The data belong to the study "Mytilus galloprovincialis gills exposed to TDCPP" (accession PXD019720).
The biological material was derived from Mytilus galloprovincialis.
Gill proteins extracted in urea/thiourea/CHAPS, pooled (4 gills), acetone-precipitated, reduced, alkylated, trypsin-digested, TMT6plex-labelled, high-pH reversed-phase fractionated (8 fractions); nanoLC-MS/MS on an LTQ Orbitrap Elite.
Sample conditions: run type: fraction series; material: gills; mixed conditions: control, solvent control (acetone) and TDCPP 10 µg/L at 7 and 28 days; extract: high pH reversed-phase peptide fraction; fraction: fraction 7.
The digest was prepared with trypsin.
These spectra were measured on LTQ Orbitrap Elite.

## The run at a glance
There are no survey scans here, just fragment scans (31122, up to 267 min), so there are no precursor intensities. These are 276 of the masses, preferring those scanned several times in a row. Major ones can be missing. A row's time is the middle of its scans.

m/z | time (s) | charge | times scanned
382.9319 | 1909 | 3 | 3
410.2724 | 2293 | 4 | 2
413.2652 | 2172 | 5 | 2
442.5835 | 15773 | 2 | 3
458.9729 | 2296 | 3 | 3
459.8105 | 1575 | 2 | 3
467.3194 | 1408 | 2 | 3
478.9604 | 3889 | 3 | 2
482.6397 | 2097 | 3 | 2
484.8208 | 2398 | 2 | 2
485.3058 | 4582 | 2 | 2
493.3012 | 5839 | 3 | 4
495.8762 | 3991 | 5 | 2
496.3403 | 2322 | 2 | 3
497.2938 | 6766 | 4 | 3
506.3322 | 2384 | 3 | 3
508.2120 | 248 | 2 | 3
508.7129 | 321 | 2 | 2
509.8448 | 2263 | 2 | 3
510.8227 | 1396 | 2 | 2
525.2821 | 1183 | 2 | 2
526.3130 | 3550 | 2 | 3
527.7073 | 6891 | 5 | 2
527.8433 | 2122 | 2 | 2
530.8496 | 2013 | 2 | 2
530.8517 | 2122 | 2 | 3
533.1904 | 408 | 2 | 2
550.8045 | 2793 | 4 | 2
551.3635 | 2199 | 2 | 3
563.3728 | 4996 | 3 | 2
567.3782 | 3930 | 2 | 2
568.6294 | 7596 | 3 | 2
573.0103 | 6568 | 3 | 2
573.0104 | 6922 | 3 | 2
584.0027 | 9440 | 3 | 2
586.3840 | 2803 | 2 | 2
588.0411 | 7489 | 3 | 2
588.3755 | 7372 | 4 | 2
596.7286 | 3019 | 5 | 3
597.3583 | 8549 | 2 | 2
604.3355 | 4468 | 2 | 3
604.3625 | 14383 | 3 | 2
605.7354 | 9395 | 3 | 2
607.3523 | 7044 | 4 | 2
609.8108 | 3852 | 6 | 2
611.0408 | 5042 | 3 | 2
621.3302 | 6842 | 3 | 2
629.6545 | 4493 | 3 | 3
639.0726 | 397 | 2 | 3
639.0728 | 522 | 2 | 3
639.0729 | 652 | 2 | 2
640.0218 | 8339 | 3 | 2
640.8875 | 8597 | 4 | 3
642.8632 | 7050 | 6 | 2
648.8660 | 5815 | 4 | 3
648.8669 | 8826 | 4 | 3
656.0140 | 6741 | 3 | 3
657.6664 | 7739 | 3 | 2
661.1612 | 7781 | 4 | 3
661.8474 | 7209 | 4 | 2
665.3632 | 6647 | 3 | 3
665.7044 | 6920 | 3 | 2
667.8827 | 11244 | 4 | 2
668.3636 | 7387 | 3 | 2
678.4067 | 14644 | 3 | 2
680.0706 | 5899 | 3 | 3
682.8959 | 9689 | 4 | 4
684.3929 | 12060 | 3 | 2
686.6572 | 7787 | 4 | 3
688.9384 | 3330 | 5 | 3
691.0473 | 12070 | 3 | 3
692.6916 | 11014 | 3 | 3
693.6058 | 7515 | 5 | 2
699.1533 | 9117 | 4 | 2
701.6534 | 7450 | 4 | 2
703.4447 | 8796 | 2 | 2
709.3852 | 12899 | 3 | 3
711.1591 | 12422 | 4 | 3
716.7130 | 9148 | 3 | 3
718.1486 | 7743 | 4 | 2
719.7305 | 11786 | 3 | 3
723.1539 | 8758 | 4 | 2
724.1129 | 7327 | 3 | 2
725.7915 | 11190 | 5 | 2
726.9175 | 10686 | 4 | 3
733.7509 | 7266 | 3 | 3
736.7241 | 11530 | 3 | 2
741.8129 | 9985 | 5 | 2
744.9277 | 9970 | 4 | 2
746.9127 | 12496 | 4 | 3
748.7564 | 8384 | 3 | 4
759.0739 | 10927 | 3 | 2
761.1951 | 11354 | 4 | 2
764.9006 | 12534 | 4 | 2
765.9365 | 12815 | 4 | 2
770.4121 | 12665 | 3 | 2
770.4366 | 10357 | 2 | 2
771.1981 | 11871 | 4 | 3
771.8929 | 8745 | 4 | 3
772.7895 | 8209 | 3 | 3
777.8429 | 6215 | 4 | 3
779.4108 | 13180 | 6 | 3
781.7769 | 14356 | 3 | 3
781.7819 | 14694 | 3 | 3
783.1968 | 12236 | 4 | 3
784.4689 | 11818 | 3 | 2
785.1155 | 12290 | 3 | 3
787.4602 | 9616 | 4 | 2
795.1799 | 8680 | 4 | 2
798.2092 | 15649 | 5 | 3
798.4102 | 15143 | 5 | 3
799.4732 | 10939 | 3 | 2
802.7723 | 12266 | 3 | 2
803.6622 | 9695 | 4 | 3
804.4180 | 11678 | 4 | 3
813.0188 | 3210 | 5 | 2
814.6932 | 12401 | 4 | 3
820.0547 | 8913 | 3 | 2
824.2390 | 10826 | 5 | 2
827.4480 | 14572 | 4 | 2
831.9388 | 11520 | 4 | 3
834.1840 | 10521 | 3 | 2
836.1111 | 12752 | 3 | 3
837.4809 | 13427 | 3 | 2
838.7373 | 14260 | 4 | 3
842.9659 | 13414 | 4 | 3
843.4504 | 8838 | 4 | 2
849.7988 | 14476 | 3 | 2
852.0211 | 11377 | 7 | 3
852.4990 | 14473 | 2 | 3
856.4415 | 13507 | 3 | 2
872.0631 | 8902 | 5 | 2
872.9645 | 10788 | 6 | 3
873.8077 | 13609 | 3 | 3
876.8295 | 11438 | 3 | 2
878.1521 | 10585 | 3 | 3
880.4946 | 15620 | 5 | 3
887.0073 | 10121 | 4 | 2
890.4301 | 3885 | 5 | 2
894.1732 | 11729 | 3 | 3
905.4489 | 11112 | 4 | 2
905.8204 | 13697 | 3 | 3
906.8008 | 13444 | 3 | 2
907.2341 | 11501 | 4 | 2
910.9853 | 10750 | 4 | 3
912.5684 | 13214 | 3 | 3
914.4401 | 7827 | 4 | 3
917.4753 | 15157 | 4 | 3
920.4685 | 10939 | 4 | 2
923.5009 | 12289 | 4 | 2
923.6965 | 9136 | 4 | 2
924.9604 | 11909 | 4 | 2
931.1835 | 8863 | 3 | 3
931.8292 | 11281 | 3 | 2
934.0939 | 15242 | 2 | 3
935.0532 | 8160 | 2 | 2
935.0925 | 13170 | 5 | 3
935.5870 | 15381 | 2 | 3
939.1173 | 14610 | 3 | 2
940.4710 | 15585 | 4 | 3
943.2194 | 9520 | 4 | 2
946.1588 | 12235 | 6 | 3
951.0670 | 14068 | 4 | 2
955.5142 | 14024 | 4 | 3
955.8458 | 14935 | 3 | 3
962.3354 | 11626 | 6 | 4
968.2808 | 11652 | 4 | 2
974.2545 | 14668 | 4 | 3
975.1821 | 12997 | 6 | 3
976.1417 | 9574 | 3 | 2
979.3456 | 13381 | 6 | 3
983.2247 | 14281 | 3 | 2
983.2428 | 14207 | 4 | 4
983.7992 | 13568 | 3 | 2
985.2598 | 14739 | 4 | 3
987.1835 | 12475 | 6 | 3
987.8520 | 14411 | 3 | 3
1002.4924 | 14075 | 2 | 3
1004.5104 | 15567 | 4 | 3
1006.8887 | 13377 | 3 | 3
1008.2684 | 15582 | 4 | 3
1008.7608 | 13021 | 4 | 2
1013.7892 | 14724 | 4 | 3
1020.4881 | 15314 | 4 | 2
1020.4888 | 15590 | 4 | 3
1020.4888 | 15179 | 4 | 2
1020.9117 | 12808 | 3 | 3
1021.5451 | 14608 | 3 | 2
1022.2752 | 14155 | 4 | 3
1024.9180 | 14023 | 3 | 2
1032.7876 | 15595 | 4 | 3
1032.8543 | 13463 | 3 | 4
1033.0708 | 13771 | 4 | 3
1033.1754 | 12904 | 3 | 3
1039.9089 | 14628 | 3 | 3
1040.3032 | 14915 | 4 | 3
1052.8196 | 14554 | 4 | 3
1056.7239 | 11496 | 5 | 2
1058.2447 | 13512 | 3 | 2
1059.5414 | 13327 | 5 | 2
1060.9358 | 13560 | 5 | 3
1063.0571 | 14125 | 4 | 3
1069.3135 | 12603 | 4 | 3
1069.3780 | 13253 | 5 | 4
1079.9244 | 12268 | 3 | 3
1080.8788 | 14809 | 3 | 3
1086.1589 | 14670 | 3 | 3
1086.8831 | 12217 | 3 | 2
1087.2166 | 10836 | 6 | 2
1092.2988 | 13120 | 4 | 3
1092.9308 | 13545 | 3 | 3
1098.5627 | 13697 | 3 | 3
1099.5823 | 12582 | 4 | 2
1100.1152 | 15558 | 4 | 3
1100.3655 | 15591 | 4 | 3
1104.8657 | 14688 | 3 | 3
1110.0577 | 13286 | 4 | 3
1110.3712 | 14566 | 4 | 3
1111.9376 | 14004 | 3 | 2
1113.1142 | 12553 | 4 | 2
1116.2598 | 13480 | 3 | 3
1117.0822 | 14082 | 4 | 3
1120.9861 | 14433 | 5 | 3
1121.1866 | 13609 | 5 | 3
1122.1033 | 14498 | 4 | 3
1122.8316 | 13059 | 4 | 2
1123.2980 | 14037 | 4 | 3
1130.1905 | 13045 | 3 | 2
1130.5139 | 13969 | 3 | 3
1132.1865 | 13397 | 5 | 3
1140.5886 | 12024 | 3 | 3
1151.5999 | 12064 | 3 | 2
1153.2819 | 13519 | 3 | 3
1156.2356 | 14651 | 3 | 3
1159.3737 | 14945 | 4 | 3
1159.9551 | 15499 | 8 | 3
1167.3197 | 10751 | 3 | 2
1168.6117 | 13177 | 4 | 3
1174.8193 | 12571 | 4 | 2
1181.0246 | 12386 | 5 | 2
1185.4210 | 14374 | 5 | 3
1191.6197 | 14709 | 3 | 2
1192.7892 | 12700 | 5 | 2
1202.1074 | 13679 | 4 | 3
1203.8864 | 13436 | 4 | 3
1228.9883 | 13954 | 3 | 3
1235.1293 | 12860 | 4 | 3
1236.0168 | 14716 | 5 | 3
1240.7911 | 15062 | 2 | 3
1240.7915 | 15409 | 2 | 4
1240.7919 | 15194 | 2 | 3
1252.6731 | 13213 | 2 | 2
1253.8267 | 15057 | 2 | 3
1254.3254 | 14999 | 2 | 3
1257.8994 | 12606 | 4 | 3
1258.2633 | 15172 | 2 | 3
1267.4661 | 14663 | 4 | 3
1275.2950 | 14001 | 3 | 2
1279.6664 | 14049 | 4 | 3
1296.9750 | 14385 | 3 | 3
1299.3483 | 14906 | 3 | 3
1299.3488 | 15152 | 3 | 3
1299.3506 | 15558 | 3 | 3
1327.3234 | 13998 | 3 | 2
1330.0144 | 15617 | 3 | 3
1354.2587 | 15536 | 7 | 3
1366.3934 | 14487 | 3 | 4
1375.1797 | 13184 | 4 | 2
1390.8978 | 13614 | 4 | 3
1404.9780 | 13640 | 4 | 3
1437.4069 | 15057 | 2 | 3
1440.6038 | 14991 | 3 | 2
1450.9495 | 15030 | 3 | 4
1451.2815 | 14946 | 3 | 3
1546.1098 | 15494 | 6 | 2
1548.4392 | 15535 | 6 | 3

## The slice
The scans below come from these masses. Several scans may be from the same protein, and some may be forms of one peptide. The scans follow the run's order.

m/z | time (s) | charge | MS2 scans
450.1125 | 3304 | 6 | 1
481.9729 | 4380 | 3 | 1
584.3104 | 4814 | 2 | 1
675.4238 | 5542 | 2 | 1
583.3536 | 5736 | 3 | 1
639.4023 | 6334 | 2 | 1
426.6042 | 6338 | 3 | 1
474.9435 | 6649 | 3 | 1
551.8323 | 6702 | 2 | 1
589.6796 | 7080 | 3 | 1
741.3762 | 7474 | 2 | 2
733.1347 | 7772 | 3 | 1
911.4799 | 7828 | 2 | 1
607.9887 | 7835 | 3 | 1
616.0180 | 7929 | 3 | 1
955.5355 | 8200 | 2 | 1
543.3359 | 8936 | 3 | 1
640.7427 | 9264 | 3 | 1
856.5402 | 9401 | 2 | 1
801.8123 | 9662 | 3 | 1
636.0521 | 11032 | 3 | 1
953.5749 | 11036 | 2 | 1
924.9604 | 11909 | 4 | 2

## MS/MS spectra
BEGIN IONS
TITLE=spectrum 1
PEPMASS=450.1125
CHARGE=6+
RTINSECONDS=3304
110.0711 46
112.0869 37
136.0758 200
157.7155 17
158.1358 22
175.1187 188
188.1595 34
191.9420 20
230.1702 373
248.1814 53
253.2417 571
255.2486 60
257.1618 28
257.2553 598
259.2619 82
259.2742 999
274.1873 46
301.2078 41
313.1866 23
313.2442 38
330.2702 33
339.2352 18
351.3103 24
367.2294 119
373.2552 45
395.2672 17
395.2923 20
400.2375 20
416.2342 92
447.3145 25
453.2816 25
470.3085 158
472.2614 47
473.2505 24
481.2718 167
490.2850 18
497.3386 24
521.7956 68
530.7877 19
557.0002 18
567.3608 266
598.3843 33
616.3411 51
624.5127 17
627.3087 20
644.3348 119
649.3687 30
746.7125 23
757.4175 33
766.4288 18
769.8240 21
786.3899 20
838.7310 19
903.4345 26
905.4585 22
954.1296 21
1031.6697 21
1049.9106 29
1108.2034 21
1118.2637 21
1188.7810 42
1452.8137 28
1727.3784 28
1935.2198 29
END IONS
Candidates, best first:
- [TMT6plex]-ADGK[TMT6plex]DDK[TMT6plex]PTK[TMT6plex]RPPVVR, confident, 99%
Source protein: 60S ribosomal protein L7a (MGAL_10B087486, A0A8B6FKT0)
Assigned peaks: y1 175.1187, y2 274.1873, y3 373.2552, y4 470.3085, y5 567.3608, b1 301.2078, b2 416.2342, b3 473.2505, b6^2 530.7877, y2-NH3 257.1618, y4-NH3 453.2816, imm(R-NH3) 112.0869, tag ion 230.1702

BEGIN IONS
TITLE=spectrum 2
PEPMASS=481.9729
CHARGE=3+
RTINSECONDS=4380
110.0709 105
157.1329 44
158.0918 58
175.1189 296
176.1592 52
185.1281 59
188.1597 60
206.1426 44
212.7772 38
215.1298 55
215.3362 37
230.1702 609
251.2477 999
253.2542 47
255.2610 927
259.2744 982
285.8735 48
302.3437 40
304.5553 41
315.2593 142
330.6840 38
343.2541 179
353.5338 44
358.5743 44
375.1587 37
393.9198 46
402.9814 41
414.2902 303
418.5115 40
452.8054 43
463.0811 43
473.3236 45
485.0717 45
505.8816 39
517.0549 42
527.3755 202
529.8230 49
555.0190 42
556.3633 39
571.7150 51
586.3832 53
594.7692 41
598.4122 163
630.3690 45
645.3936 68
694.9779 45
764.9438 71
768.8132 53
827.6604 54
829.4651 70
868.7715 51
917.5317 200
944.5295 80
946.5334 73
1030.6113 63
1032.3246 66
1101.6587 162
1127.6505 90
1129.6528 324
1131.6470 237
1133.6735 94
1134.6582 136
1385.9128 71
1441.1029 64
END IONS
Candidates, best first:
- [TMT6plex]-LALANEK[TMT6plex]AR, confident, 98%
Source protein: U-box domain-containing protein (MGAL_10B000890, A0A8B6HT28)
Assigned peaks: y1 175.1189, y6 917.5317, y7 1030.6113, y8 1101.6587, b1 343.2541, b2 414.2902, b3 527.3755, b4 598.4122, y1-NH3 158.0918, y3-NH3 586.3832, y5-NH3 829.4651, a1 315.2593, tag ion 230.1702

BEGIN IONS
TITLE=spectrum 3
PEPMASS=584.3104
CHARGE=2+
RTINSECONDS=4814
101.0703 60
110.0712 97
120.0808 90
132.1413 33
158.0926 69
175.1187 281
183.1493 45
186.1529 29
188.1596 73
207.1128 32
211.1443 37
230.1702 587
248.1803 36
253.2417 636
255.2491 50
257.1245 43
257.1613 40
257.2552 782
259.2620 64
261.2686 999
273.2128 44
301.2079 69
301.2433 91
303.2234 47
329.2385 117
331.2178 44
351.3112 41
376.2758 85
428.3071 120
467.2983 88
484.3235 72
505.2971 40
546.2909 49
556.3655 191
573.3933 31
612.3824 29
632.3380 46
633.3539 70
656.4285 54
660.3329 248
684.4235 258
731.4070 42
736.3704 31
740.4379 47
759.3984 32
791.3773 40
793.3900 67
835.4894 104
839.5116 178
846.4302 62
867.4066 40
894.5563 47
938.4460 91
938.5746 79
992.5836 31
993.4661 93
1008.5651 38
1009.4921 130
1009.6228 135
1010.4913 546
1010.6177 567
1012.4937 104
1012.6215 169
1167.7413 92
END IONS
Candidates, best first:
- [TMT6plex]-AMGGNVSFR, probable, 90%
Source protein: Phosphoserine phosphatase (MGAL_10B020987, A0A8B6DAW5)
Assigned peaks: y1 175.1187, y7 736.3704, y8 867.4066, b1 301.2079, b4 546.2909, b5 660.3329, b6 759.3984, b7 846.4302, y1-NH3 158.0926, a1 273.2128, a5 632.3380, a6 731.4070, imm(F) 120.0808, tag ion 230.1702

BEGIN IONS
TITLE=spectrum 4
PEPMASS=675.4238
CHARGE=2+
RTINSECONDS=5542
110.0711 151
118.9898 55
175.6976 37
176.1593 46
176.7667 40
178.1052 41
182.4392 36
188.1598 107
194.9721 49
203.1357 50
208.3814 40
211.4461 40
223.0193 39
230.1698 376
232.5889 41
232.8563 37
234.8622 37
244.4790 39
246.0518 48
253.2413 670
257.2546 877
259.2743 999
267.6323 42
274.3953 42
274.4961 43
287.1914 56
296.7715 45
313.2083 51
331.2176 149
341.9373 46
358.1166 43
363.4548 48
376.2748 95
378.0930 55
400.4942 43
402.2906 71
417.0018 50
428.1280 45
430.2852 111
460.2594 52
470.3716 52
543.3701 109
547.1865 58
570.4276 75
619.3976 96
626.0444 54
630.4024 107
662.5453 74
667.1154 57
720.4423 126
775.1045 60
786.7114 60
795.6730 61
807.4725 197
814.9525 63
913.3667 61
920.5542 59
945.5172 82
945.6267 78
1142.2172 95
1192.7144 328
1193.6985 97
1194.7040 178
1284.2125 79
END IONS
Candidates, best first:
- [TMT6plex]-TVLSTGVSK[TMT6plex], probable, 90%
Source protein: RING-type domain-containing protein (MGAL_10B080799, A0A8B6GIZ1)
Assigned peaks: y1 376.2748, y4 619.3976, y5 720.4423, y6 807.4725, y7 920.5542, b1 331.2176, b2 430.2852, b3 543.3701, b4 630.4024, a2 402.2906, tag ion 230.1698

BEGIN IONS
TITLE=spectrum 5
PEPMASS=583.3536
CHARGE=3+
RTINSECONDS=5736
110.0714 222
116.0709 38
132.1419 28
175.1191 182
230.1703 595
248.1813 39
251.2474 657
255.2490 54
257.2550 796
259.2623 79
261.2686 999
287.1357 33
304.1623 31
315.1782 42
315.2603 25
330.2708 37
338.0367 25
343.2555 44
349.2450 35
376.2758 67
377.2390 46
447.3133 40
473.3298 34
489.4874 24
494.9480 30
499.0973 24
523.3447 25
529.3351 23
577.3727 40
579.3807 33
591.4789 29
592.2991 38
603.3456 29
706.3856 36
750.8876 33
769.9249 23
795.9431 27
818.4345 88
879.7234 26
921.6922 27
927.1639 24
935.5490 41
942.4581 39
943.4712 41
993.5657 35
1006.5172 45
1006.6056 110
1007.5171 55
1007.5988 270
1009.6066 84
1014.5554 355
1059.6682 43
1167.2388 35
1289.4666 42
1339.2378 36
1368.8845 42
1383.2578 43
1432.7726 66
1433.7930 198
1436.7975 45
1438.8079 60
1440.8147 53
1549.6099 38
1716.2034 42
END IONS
Candidates, best first:
- [TMT6plex]-FK[TMT6plex]PVTNSVIER, likely, 80%
Source protein: Chitinase domain-containing protein 1 (MGAL_10B044222, A0A8B6FD61), if the peptide is right
Assigned peaks: y1 175.1191, y2 304.1623, y5 603.3456, y7 818.4345, y9 1014.5554, b1 377.2390, y2-NH3 287.1357, a1 349.2450, tag ion 230.1703

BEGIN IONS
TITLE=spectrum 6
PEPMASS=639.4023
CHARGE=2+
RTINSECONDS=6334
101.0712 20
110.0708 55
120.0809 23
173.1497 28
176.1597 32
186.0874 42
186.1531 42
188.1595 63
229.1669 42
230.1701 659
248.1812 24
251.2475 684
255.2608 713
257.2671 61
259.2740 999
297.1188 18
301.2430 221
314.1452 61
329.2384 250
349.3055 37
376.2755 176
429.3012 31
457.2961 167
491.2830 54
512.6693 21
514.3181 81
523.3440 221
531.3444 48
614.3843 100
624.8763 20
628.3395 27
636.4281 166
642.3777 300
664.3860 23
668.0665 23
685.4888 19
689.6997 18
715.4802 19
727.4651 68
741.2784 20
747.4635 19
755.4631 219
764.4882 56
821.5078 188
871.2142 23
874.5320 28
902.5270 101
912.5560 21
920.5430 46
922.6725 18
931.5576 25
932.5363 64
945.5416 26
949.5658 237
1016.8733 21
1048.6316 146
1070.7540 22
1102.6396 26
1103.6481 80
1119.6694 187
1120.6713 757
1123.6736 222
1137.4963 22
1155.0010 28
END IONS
Candidates, best first:
- [TMT6plex]-VQGQLFK[TMT6plex], confident, 99%
Source protein: Mitochondria-eating protein (MGAL_10B062351, A0A8B6E8G2)
Assigned peaks: y1 376.2755, y2 523.3440, y3 636.4281, y4 764.4882, y5 821.5078, y6 949.5658, b1 329.2384, b2 457.2961, b3 514.3181, b4 642.3777, b5 755.4631, b6 902.5270, y4-NH3 747.4635, y6-NH3 932.5363, a1 301.2430, a2 429.3012, a4 614.3843, a5 727.4651, a6 874.5320, int QGQ 314.1452, imm(Q) 101.0712, imm(F) 120.0809, tag ion 230.1701

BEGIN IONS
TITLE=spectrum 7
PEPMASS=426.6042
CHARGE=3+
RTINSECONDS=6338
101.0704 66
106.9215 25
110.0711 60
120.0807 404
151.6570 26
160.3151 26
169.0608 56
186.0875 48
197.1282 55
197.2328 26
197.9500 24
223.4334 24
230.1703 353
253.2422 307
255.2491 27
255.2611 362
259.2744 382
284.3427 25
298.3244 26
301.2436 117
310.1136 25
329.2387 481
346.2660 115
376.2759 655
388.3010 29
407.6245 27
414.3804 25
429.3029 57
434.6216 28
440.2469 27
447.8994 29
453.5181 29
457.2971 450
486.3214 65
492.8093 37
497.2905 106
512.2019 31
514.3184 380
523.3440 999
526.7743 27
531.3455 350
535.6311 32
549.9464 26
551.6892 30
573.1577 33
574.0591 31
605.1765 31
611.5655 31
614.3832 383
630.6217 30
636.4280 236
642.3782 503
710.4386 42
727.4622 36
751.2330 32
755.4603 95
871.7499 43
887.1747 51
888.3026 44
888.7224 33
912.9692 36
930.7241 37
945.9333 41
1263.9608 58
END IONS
Same neutral mass as scan 6, in a different charge state and at about the same time. Shared peaks include that scan's b1, b2, b3, b4, b5, y1, y2 and y3.
Candidates, best first:
- [TMT6plex]-VQGQLFK[TMT6plex], confident, 98%
Source protein: Mitochondria-eating protein (MGAL_10B062351, A0A8B6E8G2)
Assigned peaks: y1 376.2759, y2 523.3440, y3 636.4280, b1 329.2387, b2 457.2971, b3 514.3184, b4 642.3782, b5 755.4603, b3-NH3 497.2905, a1 301.2436, a2 429.3029, a3 486.3214, a4 614.3832, a5 727.4622, int QG 186.0875, imm(Q) 101.0704, imm(F) 120.0807, tag ion 230.1703

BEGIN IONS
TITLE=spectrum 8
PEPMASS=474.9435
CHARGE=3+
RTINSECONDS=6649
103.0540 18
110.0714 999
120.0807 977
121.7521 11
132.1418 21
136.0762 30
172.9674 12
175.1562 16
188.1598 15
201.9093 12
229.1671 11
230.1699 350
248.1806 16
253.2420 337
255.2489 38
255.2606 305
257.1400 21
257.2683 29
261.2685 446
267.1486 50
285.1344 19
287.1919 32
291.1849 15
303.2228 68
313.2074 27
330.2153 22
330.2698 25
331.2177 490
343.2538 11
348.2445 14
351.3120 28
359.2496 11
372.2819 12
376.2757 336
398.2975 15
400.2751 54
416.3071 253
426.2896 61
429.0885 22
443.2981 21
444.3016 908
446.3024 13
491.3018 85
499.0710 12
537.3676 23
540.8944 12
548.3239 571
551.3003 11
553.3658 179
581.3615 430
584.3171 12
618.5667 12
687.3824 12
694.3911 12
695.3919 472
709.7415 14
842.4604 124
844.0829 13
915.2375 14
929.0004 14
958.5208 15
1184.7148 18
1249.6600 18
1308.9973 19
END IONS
Candidates, best first:
- [TMT6plex]-TIHFFGDK[TMT6plex], confident, 99%
Source protein: Phosphomannomutase (MGAL_10B014054, A0A8B6DHY4)
Assigned peaks: y1 376.2757, y2 491.3018, y3 548.3239, y4 695.3919, y5 842.4604, b1 331.2177, b2 444.3016, b3 581.3615, b3^2 291.1849, y1-NH3 359.2496, b2-H2O 426.2896, a1 303.2228, a2 416.3071, a3 553.3658, int HF-CO 257.1400, int HF 285.1344, imm(H) 110.0714, imm(F) 120.0807, tag ion 230.1699

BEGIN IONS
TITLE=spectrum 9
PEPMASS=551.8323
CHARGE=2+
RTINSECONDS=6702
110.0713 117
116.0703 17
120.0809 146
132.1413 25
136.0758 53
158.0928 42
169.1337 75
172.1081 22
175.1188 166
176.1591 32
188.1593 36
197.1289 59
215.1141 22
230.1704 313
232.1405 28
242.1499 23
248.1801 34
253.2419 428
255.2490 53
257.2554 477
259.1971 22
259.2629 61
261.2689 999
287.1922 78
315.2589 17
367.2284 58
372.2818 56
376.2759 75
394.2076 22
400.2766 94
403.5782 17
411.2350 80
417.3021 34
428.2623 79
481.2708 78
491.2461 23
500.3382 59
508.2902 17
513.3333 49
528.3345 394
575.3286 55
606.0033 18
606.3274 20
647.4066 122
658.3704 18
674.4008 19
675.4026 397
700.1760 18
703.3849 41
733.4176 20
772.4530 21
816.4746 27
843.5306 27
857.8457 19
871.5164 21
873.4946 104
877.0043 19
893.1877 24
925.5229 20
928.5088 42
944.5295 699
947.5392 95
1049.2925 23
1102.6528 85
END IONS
Candidates, best first:
- [TMT6plex]-GLQFPVGR, confident, 99%
Source protein: Histone H2A (Q6WV88)
Assigned peaks: y1 175.1188, y2 232.1405, y4 428.2623, y5 575.3286, y6 703.3849, y7 816.4746, b1 287.1922, b2 400.2766, b3 528.3345, b4 675.4026, b5 772.4530, b6 871.5164, y1-NH3 158.0928, y2-NH3 215.1141, y4-NH3 411.2350, b4-NH3 658.3704, a1 259.1971, a2 372.2818, a3 500.3382, a4 647.4066, a6 843.5306, precursor 1102.6528, imm(F) 120.0809, tag ion 230.1704

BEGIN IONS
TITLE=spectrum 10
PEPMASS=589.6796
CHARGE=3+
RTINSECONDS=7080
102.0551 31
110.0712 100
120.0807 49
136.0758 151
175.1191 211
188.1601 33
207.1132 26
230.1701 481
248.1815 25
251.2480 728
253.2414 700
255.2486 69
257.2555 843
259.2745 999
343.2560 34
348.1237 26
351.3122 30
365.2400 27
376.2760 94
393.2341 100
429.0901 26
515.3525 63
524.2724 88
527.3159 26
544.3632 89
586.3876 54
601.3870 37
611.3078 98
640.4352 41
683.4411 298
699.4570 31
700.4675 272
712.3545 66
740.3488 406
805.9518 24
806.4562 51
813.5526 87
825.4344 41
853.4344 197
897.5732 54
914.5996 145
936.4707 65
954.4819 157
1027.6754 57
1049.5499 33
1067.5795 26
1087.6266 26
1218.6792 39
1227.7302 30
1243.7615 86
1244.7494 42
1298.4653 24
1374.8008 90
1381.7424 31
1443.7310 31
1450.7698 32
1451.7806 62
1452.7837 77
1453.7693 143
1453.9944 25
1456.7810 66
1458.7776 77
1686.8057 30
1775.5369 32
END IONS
Candidates, best first:
- [TMT6plex]-YMSELTLPAK[TMT6plex]R, confident, 99%
Source protein: Phosphomannomutase (MGAL_10B014054, A0A8B6DHY4)
Assigned peaks: y1 175.1191, y4 700.4675, y5 813.5526, y6 914.5996, y7 1027.6754, y9 1243.7615, y10 1374.8008, b1 393.2341, b2 524.2724, b3 611.3078, b4 740.3488, b5 853.4344, b6 954.4819, y2-NH3 515.3525, y3-NH3 586.3876, y4-NH3 683.4411, y6-NH3 897.5732, b6-H2O 936.4707, b7-H2O 1049.5499, a1 365.2400, a4 712.3545, a5 825.4344, int MSE 348.1237, imm(E) 102.0551, imm(Y) 136.0758, tag ion 230.1701

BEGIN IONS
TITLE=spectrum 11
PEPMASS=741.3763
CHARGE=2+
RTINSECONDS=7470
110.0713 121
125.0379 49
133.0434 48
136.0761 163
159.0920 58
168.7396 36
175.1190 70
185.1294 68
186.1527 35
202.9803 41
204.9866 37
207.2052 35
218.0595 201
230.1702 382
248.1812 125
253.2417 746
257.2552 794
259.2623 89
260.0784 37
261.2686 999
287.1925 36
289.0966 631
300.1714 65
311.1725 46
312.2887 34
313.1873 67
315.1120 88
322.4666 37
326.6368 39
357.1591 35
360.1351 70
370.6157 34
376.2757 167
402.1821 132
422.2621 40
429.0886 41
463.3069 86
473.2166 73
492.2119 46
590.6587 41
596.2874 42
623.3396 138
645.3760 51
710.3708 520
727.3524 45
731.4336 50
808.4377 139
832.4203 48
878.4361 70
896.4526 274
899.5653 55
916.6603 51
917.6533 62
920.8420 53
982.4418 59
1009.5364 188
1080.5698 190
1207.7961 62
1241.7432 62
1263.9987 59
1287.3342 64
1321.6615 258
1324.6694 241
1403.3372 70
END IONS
Candidates, best first:
- C[Carbamidomethyl]GALALWSC[Carbamidomethyl]SK[TMT6plex], confident, 99%
Source protein: U-box domain-containing protein (MGAL_10B000890, A0A8B6HT28)
Assigned peaks: y1 376.2757, y2 463.3069, y3 623.3396, y4 710.3708, y5 896.4526, y6 1009.5364, y7 1080.5698, b2 218.0595, b3 289.0966, b4 402.1821, b5 473.2166, y5-H2O 878.4361, a1 133.0434, int GALA 313.1873, imm(W) 159.0920, tag ion 230.1702

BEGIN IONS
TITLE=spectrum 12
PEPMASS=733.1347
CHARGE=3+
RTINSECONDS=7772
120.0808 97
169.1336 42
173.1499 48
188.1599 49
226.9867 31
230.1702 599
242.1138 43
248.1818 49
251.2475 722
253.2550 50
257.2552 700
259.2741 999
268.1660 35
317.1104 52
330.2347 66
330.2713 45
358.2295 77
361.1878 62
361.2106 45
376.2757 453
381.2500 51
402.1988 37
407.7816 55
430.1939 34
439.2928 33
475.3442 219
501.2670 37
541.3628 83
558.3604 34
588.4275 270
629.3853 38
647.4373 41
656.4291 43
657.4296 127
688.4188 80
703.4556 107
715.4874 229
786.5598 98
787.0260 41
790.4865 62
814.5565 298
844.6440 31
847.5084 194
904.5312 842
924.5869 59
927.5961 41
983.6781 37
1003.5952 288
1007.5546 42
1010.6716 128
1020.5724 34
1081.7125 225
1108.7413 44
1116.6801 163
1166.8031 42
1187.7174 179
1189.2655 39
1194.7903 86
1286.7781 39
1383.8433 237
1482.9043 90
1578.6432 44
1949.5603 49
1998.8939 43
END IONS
Candidates, best first:
- [TMT6plex]-QK[TMT6plex]VPVALVGGSDLVK[TMT6plex], confident, 99%
Source protein: Phosphomannomutase (MGAL_10B014054, A0A8B6DHY4)
Assigned peaks: y1 376.2757, y2 475.3442, y3 588.4275, y4 703.4556, y5 790.4865, y6 847.5084, y7 904.5312, y8 1003.5952, y9 1116.6801, y10 1187.7174, y11 1286.7781, y12 1383.8433, y13 1482.9043, b1 358.2295, b2 715.4874, b3 814.5565, b3^2 407.7816, b5 1010.6716, b6 1081.7125, b6^2 541.3628, b7 1194.7903, b8^2 647.4373, a1 330.2347, a3 786.5598, a7 1166.8031, int PVA 268.1660, int GGSD 317.1104, int PVAL 381.2500, tag ion 230.1702

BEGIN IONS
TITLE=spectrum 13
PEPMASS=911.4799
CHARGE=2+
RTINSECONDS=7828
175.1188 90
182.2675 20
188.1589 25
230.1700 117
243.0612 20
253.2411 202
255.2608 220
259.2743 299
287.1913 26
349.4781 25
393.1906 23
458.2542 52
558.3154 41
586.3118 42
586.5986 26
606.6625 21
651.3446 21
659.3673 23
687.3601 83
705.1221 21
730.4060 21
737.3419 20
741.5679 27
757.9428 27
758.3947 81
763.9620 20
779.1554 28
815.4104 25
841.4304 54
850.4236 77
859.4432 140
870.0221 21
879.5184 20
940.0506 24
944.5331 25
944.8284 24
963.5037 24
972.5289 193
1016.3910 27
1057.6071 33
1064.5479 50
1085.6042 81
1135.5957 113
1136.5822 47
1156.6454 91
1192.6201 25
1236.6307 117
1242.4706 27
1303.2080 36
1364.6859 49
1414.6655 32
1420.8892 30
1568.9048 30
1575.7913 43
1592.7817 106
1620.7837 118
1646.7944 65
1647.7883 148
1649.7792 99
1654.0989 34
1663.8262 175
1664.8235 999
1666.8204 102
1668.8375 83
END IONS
Candidates, best first:
- [TMT6plex]-GGNQTATIIALC[Carbamidomethyl]SMR, confident, 99%
Source protein: U-box domain-containing protein (MGAL_10B000890, A0A8B6HT28)
Assigned peaks: y1 175.1188, y3 393.1906, y6 737.3419, y7 850.4236, y8 963.5037, y9 1064.5479, y10 1135.5957, y11 1236.6307, y12 1364.6859, b1 287.1913, b3 458.2542, b4 586.3118, b5 687.3601, b6 758.3947, b7 859.4432, b8 972.5289, b9 1085.6042, b10 1156.6454, b7-H2O 841.4304, a4 558.3154, a5 659.3673, a6 730.4060, a8 944.5331, tag ion 230.1700

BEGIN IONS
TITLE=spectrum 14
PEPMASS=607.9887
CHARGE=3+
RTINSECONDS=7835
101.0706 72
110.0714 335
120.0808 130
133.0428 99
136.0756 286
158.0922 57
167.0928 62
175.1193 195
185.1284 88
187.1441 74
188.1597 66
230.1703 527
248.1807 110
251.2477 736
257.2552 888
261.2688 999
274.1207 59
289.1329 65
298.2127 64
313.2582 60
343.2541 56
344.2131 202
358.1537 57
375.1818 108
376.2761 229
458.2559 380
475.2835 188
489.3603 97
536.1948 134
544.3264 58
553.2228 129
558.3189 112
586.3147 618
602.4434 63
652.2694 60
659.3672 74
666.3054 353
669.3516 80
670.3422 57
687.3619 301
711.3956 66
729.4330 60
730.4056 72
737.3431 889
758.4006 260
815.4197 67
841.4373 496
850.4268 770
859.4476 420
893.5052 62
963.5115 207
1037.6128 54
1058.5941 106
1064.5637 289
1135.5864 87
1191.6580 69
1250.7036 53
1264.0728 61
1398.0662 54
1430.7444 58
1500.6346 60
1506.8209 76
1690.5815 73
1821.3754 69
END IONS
Same neutral mass as scan 13, at another charge and at about the same time. The peaks in common include that scan's b6, b7, y1, y6, y7, y8, y9 and y10.
Candidates, best first:
- [TMT6plex]-GGNQTATIIALC[Carbamidomethyl]SMR, confident, 99%
Source protein: U-box domain-containing protein (MGAL_10B000890, A0A8B6HT28)
Assigned peaks: y1 175.1193, y4 553.2228, y5 666.3054, y6 737.3431, y7 850.4268, y8 963.5115, y9 1064.5637, y10 1135.5864, b2 344.2131, b3 458.2559, b4 586.3147, b5 687.3619, b6 758.4006, b7 859.4476, y1-NH3 158.0922, y2-NH3 289.1329, y3-H2O 375.1818, y4-NH3 536.1948, b5-H2O 669.3516, b5-NH3 670.3422, b7-H2O 841.4373, a4 558.3189, a5 659.3672, a6 730.4056, int IA 185.1284, int LC[Carbamidomethyl] 274.1207, int IIA 298.2127, imm(Q) 101.0706, imm(C(cam)) 133.0428, tag ion 230.1703

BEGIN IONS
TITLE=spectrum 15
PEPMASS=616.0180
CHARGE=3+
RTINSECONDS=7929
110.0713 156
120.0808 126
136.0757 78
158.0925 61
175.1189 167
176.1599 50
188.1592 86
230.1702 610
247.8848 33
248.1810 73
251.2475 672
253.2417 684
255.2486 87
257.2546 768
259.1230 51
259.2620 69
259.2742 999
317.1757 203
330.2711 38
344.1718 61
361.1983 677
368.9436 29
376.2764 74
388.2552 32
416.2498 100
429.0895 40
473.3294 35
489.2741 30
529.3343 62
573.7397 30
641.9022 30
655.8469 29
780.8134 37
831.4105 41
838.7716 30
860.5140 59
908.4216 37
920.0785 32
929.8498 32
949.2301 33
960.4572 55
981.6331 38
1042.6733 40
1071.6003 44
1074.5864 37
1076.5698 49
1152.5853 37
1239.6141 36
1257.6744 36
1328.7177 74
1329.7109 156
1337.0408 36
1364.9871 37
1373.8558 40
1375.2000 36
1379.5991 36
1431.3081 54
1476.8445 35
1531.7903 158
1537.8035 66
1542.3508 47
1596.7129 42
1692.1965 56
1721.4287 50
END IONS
Candidates, best first:
- [TMT6plex]-WIK[TMT6plex]ENIQDWR, probable, 90%
Source protein: ribose-phosphate diphosphokinase (MGAL_10B054929, A0A8B6BMP0)
Assigned peaks: y1 175.1189, y2 361.1983, y6 831.4105, y7 960.4572, b1 416.2498, b2 529.3343, y1-NH3 158.0925, y2-NH3 344.1718, a1 388.2552, tag ion 230.1702

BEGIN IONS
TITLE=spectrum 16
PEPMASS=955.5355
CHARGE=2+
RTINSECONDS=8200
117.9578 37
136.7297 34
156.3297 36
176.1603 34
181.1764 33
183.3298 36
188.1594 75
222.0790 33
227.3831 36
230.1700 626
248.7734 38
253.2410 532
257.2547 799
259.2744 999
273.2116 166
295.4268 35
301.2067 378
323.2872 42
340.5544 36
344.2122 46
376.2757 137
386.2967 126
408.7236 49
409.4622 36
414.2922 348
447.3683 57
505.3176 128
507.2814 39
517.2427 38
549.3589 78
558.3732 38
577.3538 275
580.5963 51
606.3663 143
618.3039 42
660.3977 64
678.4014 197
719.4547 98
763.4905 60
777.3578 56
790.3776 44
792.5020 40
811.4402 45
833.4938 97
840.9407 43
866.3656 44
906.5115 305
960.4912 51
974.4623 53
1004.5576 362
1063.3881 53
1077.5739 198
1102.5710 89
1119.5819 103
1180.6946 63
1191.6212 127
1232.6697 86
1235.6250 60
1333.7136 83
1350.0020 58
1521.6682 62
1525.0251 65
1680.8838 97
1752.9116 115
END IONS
Candidates, best first:
- [TMT6plex]-ALYTLDGNNLTEK[TMT6plex], confident, 99%
Source protein: Uncharacterized protein (MGAL_10B036217, A0A8B6EYQ6)
Assigned peaks: y1 376.2757, y2 505.3176, y3 606.3663, y4 719.4547, y5 833.4938, y7 1004.5576, y8 1119.5819, y9 1232.6697, y10 1333.7136, b1 301.2067, b2 414.2922, b3 577.3538, b4 678.4014, b6 906.5115, b8 1077.5739, b9 1191.6212, b4-H2O 660.3977, a1 273.2116, a2 386.2967, a3 549.3589, tag ion 230.1700

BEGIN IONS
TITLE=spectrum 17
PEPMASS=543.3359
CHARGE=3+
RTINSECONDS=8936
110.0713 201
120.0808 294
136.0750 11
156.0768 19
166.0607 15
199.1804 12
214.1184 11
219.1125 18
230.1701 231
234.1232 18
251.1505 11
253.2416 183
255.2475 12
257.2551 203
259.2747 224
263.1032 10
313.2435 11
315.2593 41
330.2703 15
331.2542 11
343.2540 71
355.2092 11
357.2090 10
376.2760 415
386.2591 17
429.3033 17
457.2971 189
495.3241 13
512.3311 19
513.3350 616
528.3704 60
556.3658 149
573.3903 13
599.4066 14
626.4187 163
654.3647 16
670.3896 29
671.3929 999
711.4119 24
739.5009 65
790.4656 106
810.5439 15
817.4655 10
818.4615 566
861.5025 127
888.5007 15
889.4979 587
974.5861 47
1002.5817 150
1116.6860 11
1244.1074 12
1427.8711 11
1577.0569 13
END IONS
Candidates, best first:
- [TMT6plex]-LNVDFALIHK[TMT6plex], confident, 99%
Source protein: ribose-phosphate diphosphokinase (MGAL_10B054929, A0A8B6BMP0)
Assigned peaks: y1 376.2760, y2 513.3350, y3 626.4187, y4 739.5009, y5 810.5439, b1 343.2540, b2 457.2971, b3 556.3658, b4 671.3929, b5 818.4615, b6 889.4979, b7 1002.5817, y2-H2O 495.3241, b4-NH3 654.3647, a1 315.2593, a2 429.3033, a3 528.3704, a5 790.4656, a6 861.5025, a7 974.5861, int NV 214.1184, int FA 219.1125, int IH 251.1505, int DF 263.1032, imm(H) 110.0713, imm(F) 120.0808, tag ion 230.1701

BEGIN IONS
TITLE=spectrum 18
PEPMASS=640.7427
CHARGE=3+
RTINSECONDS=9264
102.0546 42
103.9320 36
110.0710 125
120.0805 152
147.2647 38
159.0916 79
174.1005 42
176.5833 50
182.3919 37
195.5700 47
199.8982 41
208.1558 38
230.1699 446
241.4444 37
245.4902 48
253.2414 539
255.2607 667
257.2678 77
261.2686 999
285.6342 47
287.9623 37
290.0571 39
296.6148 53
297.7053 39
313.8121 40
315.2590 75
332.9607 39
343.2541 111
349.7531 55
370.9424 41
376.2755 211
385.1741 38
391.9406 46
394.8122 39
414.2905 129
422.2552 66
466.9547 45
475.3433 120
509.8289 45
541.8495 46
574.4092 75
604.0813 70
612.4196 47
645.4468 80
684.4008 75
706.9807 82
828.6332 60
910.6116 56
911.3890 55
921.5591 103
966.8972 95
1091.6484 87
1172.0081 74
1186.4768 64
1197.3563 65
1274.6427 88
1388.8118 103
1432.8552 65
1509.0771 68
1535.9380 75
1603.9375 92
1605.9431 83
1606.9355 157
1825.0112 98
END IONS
Candidates, best first:
- [TMT6plex]-LALK[TMT6plex]DFEAVVK[TMT6plex], confident, 99%
Source protein: protein-serine/threonine phosphatase (MGAL_10B030998, A0A8B6CTC4)
Assigned peaks: y1 376.2755, y2 475.3433, y3 574.4092, y4 645.4468, y6 921.5591, b1 343.2541, b2 414.2905, a1 315.2590, imm(E) 102.0546, imm(F) 120.0805, tag ion 230.1699

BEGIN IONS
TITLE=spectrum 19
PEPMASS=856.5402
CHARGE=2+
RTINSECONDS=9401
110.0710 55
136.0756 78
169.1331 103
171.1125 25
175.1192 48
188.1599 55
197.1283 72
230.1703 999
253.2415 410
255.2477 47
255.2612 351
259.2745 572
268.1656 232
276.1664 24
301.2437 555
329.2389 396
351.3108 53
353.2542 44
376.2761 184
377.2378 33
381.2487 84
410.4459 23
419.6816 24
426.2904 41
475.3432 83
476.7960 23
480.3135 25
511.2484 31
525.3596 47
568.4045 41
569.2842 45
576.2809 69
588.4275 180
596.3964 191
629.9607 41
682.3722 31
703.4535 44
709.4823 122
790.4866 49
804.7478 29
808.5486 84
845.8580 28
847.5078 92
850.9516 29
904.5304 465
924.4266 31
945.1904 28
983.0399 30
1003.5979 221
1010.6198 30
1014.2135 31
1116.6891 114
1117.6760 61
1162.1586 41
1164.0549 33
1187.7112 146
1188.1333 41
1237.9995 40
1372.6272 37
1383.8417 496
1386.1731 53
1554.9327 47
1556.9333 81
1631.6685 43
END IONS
Against scan 12, the neutral mass is about 485.32 Da lighter. Recurring here: that scan's y4, y5, y6, y7, y8, y9, y10 and y12. Moved by the same mass: that scan's b3 to 329.2389 (b1 here), b5 to 525.3596 (b3 here), b6 to 596.3964 (b4 here), b7 to 709.4823 (b5 here).
Candidates, best first:
- [TMT6plex]-VPVALVGGSDLVK[TMT6plex], confident, 99%
Source protein: Phosphomannomutase (MGAL_10B014054, A0A8B6DHY4)
Assigned peaks: y1 376.2761, y2 475.3432, y3 588.4275, y4 703.4535, y5 790.4866, y6 847.5078, y7 904.5304, y8 1003.5979, y9 1116.6891, y10 1187.7112, y12 1383.8417, b1 329.2389, b2 426.2904, b3 525.3596, b4 596.3964, b5 709.4823, b6 808.5486, a1 301.2437, a4 568.4045, int PV-CO 169.1331, int VA 171.1125, int PV 197.1283, int PVA 268.1656, int PVAL 381.2487, tag ion 230.1703

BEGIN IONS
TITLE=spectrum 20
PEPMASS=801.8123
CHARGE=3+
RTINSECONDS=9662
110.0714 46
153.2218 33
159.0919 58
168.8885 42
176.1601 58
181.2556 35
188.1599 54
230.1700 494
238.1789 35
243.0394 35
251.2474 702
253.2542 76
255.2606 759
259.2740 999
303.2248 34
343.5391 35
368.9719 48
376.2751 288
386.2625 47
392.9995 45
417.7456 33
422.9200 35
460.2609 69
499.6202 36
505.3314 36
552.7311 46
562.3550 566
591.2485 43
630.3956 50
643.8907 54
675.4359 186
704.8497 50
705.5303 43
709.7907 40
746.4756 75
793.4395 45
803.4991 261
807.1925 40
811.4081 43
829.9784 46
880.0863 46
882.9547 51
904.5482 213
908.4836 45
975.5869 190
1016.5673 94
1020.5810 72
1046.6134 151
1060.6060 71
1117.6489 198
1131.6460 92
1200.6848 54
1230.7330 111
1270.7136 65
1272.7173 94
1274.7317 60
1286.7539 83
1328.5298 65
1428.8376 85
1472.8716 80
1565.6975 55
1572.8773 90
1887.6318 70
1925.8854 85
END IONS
Candidates, best first:
- [TMT6plex]-TENK[TMT6plex]ELLAAATGAIWK[TMT6plex], confident, 99%
Source protein: U-box domain-containing protein (MGAL_10B000890, A0A8B6HT28)
Assigned peaks: y1 376.2751, y2 562.3550, y3 675.4359, y4 746.4756, y5 803.4991, y6 904.5482, y7 975.5869, y8 1046.6134, y9 1117.6489, y10 1230.7330, y12 1472.8716, b2 460.2609, b5 1060.6060, b7 1286.7539, b7^2 643.8907, b9 1428.8376, a1 303.2248, imm(W) 159.0919, tag ion 230.1700

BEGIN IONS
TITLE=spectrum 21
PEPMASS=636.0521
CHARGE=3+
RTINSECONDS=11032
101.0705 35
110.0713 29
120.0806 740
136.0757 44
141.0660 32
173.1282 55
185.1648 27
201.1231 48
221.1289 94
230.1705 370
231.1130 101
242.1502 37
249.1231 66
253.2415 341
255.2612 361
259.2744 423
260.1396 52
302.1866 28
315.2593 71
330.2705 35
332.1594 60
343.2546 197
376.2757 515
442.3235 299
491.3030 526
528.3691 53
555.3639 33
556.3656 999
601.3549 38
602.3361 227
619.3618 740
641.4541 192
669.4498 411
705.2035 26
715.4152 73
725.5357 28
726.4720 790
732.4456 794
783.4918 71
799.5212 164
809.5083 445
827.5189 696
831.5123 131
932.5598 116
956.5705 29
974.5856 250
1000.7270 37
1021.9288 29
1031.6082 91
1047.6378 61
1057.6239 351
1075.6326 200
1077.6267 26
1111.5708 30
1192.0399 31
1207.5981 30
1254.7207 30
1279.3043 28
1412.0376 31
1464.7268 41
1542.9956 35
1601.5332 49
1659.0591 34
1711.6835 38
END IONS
Candidates, best first:
- [TMT6plex]-LVNIGTFTVLQDK[TMT6plex], confident, 99%
Source protein: Mitochondria-eating protein (MGAL_10B062351, A0A8B6E8G2)
Assigned peaks: y1 376.2757, y2 491.3030, y3 619.3618, y4 732.4456, y5 831.5123, y6 932.5598, b1 343.2546, b2 442.3235, b3 556.3656, b4 669.4498, b5 726.4720, b6 827.5189, b7 974.5856, b8 1075.6326, y3-H2O 601.3549, y3-NH3 602.3361, y4-NH3 715.4152, b6-H2O 809.5083, b7-H2O 956.5705, b8-H2O 1057.6239, a1 315.2593, a3 528.3691, a4 641.4541, a6 799.5212, a8 1047.6378, int TV-CO 173.1282, int TV 201.1231, int TF-CO 221.1289, int TF-H2O 231.1130, int LQ 242.1502, int TF 249.1231, imm(Q) 101.0705, imm(F) 120.0806, tag ion 230.1705

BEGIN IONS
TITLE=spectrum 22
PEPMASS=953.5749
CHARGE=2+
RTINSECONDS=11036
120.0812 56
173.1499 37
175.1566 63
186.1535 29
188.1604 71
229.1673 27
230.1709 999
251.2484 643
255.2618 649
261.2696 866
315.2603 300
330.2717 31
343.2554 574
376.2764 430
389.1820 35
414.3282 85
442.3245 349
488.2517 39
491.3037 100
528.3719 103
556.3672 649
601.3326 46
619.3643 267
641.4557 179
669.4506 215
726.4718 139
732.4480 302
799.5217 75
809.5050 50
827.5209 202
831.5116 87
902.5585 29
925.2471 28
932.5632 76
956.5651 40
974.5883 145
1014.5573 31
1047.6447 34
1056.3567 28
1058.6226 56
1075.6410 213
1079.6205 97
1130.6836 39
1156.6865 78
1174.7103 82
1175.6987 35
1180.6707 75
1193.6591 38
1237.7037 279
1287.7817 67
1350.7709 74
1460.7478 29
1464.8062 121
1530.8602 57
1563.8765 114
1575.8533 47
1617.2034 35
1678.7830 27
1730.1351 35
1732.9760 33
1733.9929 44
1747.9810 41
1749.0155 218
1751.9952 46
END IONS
The same neutral mass as scan 21, in a different charge state and at about the same time. Recurring here: scan 21's b7, b8, y1, y2, y3, y4, y5 and y6.
Candidates, best first:
- [TMT6plex]-LVNIGTFTVLQDK[TMT6plex], confident, 99%
Source protein: Mitochondria-eating protein (MGAL_10B062351, A0A8B6E8G2)
Assigned peaks: y1 376.2764, y2 491.3037, y3 619.3643, y4 732.4480, y5 831.5116, y6 932.5632, y7 1079.6205, y8 1180.6707, y9 1237.7037, y10 1350.7709, y12 1563.8765, b1 343.2554, b2 442.3245, b3 556.3672, b4 669.4506, b5 726.4718, b6 827.5209, b7 974.5883, b8 1075.6410, b9 1174.7103, b10 1287.7817, b12 1530.8602, b6-H2O 809.5050, b7-H2O 956.5651, b8-NH3 1058.6226, b9-H2O 1156.6865, a1 315.2603, a2 414.3282, a3 528.3719, a4 641.4557, a6 799.5217, a8 1047.6447, imm(F) 120.0812, tag ion 230.1709

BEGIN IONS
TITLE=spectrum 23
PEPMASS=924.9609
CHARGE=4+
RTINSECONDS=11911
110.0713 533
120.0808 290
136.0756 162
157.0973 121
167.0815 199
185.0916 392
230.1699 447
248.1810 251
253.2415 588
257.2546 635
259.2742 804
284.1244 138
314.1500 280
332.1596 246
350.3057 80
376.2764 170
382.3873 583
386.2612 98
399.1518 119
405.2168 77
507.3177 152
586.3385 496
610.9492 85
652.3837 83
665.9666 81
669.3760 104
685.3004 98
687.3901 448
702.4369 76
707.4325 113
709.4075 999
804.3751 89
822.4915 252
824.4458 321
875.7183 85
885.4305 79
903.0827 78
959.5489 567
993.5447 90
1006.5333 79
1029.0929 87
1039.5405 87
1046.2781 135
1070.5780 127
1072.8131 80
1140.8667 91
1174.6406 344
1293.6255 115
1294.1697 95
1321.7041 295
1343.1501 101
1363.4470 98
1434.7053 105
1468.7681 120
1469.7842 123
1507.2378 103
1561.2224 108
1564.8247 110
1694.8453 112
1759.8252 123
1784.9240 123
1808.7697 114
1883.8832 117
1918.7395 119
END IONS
Candidates, best first:
- [TMT6plex]-QIDTHNTNYIDPGELC[Carbamidomethyl]QFFSQHLGEFK[TMT6plex], probable, 90%
Source protein: EF-hand domain-containing protein (MGAL_10B051891, A0A8B6DN95)
Assigned peaks: y1 376.2764, y3 652.3837, y4 709.4075, y5 822.4915, y6 959.5489, y8 1174.6406, y9 1321.7041, y10 1468.7681, b3 586.3385, b4 687.3901, b5 824.4458, b7 1039.5405, y7-NH3 1070.5780, b4-H2O 669.3760, int PGE 284.1244, int DPGE 399.1518, int PGELC[Carbamidomethyl]Q 685.3004, imm(H) 110.0713, imm(F) 120.0808, imm(Y) 136.0756, tag ion 230.1699

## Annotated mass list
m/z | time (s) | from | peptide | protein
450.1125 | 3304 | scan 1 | [TMT6plex]-ADGK[TMT6plex]DDK[TMT6plex]PTK[TMT6plex]RPPVVR | 60S ribosomal protein L7a (A0A8B6FKT0)
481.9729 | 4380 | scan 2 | [TMT6plex]-LALANEK[TMT6plex]AR | U-box domain-containing protein (A0A8B6HT28)
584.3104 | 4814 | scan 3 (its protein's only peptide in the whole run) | [TMT6plex]-AMGGNVSFR | Phosphoserine phosphatase (A0A8B6DAW5) (rests on one peptide)
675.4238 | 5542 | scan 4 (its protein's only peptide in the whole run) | [TMT6plex]-TVLSTGVSK[TMT6plex] | RING-type domain-containing protein (A0A8B6GIZ1) (rests on one peptide)
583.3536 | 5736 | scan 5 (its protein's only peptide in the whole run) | [TMT6plex]-FK[TMT6plex]PVTNSVIER (uncertain) | Chitinase domain-containing protein 1 (A0A8B6FD61), if the peptide is right (rests on one peptide)
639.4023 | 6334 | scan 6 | [TMT6plex]-VQGQLFK[TMT6plex] | Mitochondria-eating protein (A0A8B6E8G2)
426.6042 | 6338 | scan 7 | [TMT6plex]-VQGQLFK[TMT6plex] | Mitochondria-eating protein (A0A8B6E8G2)
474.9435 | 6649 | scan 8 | [TMT6plex]-TIHFFGDK[TMT6plex] | Phosphomannomutase (A0A8B6DHY4)
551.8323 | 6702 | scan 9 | [TMT6plex]-GLQFPVGR | Histone H2A (Q6WV88)
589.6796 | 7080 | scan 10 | [TMT6plex]-YMSELTLPAK[TMT6plex]R | Phosphomannomutase (A0A8B6DHY4)
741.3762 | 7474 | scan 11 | C[Carbamidomethyl]GALALWSC[Carbamidomethyl]SK[TMT6plex] | U-box domain-containing protein (A0A8B6HT28)
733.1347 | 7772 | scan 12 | [TMT6plex]-QK[TMT6plex]VPVALVGGSDLVK[TMT6plex] | Phosphomannomutase (A0A8B6DHY4)
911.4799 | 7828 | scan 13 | [TMT6plex]-GGNQTATIIALC[Carbamidomethyl]SMR | U-box domain-containing protein (A0A8B6HT28)
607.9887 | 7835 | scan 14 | [TMT6plex]-GGNQTATIIALC[Carbamidomethyl]SMR | U-box domain-containing protein (A0A8B6HT28)
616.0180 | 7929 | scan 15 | [TMT6plex]-WIK[TMT6plex]ENIQDWR | ribose-phosphate diphosphokinase (A0A8B6BMP0)
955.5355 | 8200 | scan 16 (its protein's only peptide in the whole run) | [TMT6plex]-ALYTLDGNNLTEK[TMT6plex] | Uncharacterized protein (A0A8B6EYQ6) (rests on one peptide)
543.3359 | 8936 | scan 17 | [TMT6plex]-LNVDFALIHK[TMT6plex] | ribose-phosphate diphosphokinase (A0A8B6BMP0)
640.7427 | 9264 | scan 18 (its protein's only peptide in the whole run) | [TMT6plex]-LALK[TMT6plex]DFEAVVK[TMT6plex] | protein-serine/threonine phosphatase (A0A8B6CTC4) (rests on one peptide)
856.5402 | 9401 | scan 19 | [TMT6plex]-VPVALVGGSDLVK[TMT6plex] | Phosphomannomutase (A0A8B6DHY4)
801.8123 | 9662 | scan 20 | [TMT6plex]-TENK[TMT6plex]ELLAAATGAIWK[TMT6plex] | U-box domain-containing protein (A0A8B6HT28)
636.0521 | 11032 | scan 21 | [TMT6plex]-LVNIGTFTVLQDK[TMT6plex] | Mitochondria-eating protein (A0A8B6E8G2)
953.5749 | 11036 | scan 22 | [TMT6plex]-LVNIGTFTVLQDK[TMT6plex] | Mitochondria-eating protein (A0A8B6E8G2)
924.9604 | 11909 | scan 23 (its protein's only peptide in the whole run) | [TMT6plex]-QIDTHNTNYIDPGELC[Carbamidomethyl]QFFSQHLGEFK[TMT6plex] | EF-hand domain-containing protein (A0A8B6DN95) (rests on one peptide)

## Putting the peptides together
- Scans 2, 11, 13, 14 and 20: 4 peptides of U-box domain-containing protein (MGAL_10B000890, A0A8B6HT28). These scans cover residues 487-501, 631-641, 747-762 and 1055-1063 of its 1065 residues.
- Scans 6, 7, 21 and 22: 2 peptides of Mitochondria-eating protein (MGAL_10B062351, A0A8B6E8G2). These scans cover residues 8-20 and 50-56 of its 809 residues.
- Scans 8, 10, 12 and 19: 4 peptides of Phosphomannomutase (MGAL_10B014054, A0A8B6DHY4). These scans cover residues 40-54, 113-123 and 210-217 of its 255 residues.
- Scans 15 and 17: 2 peptides of ribose-phosphate diphosphokinase (MGAL_10B054929, A0A8B6BMP0). These scans cover residues 173-182 and 204-213 of its 317 residues.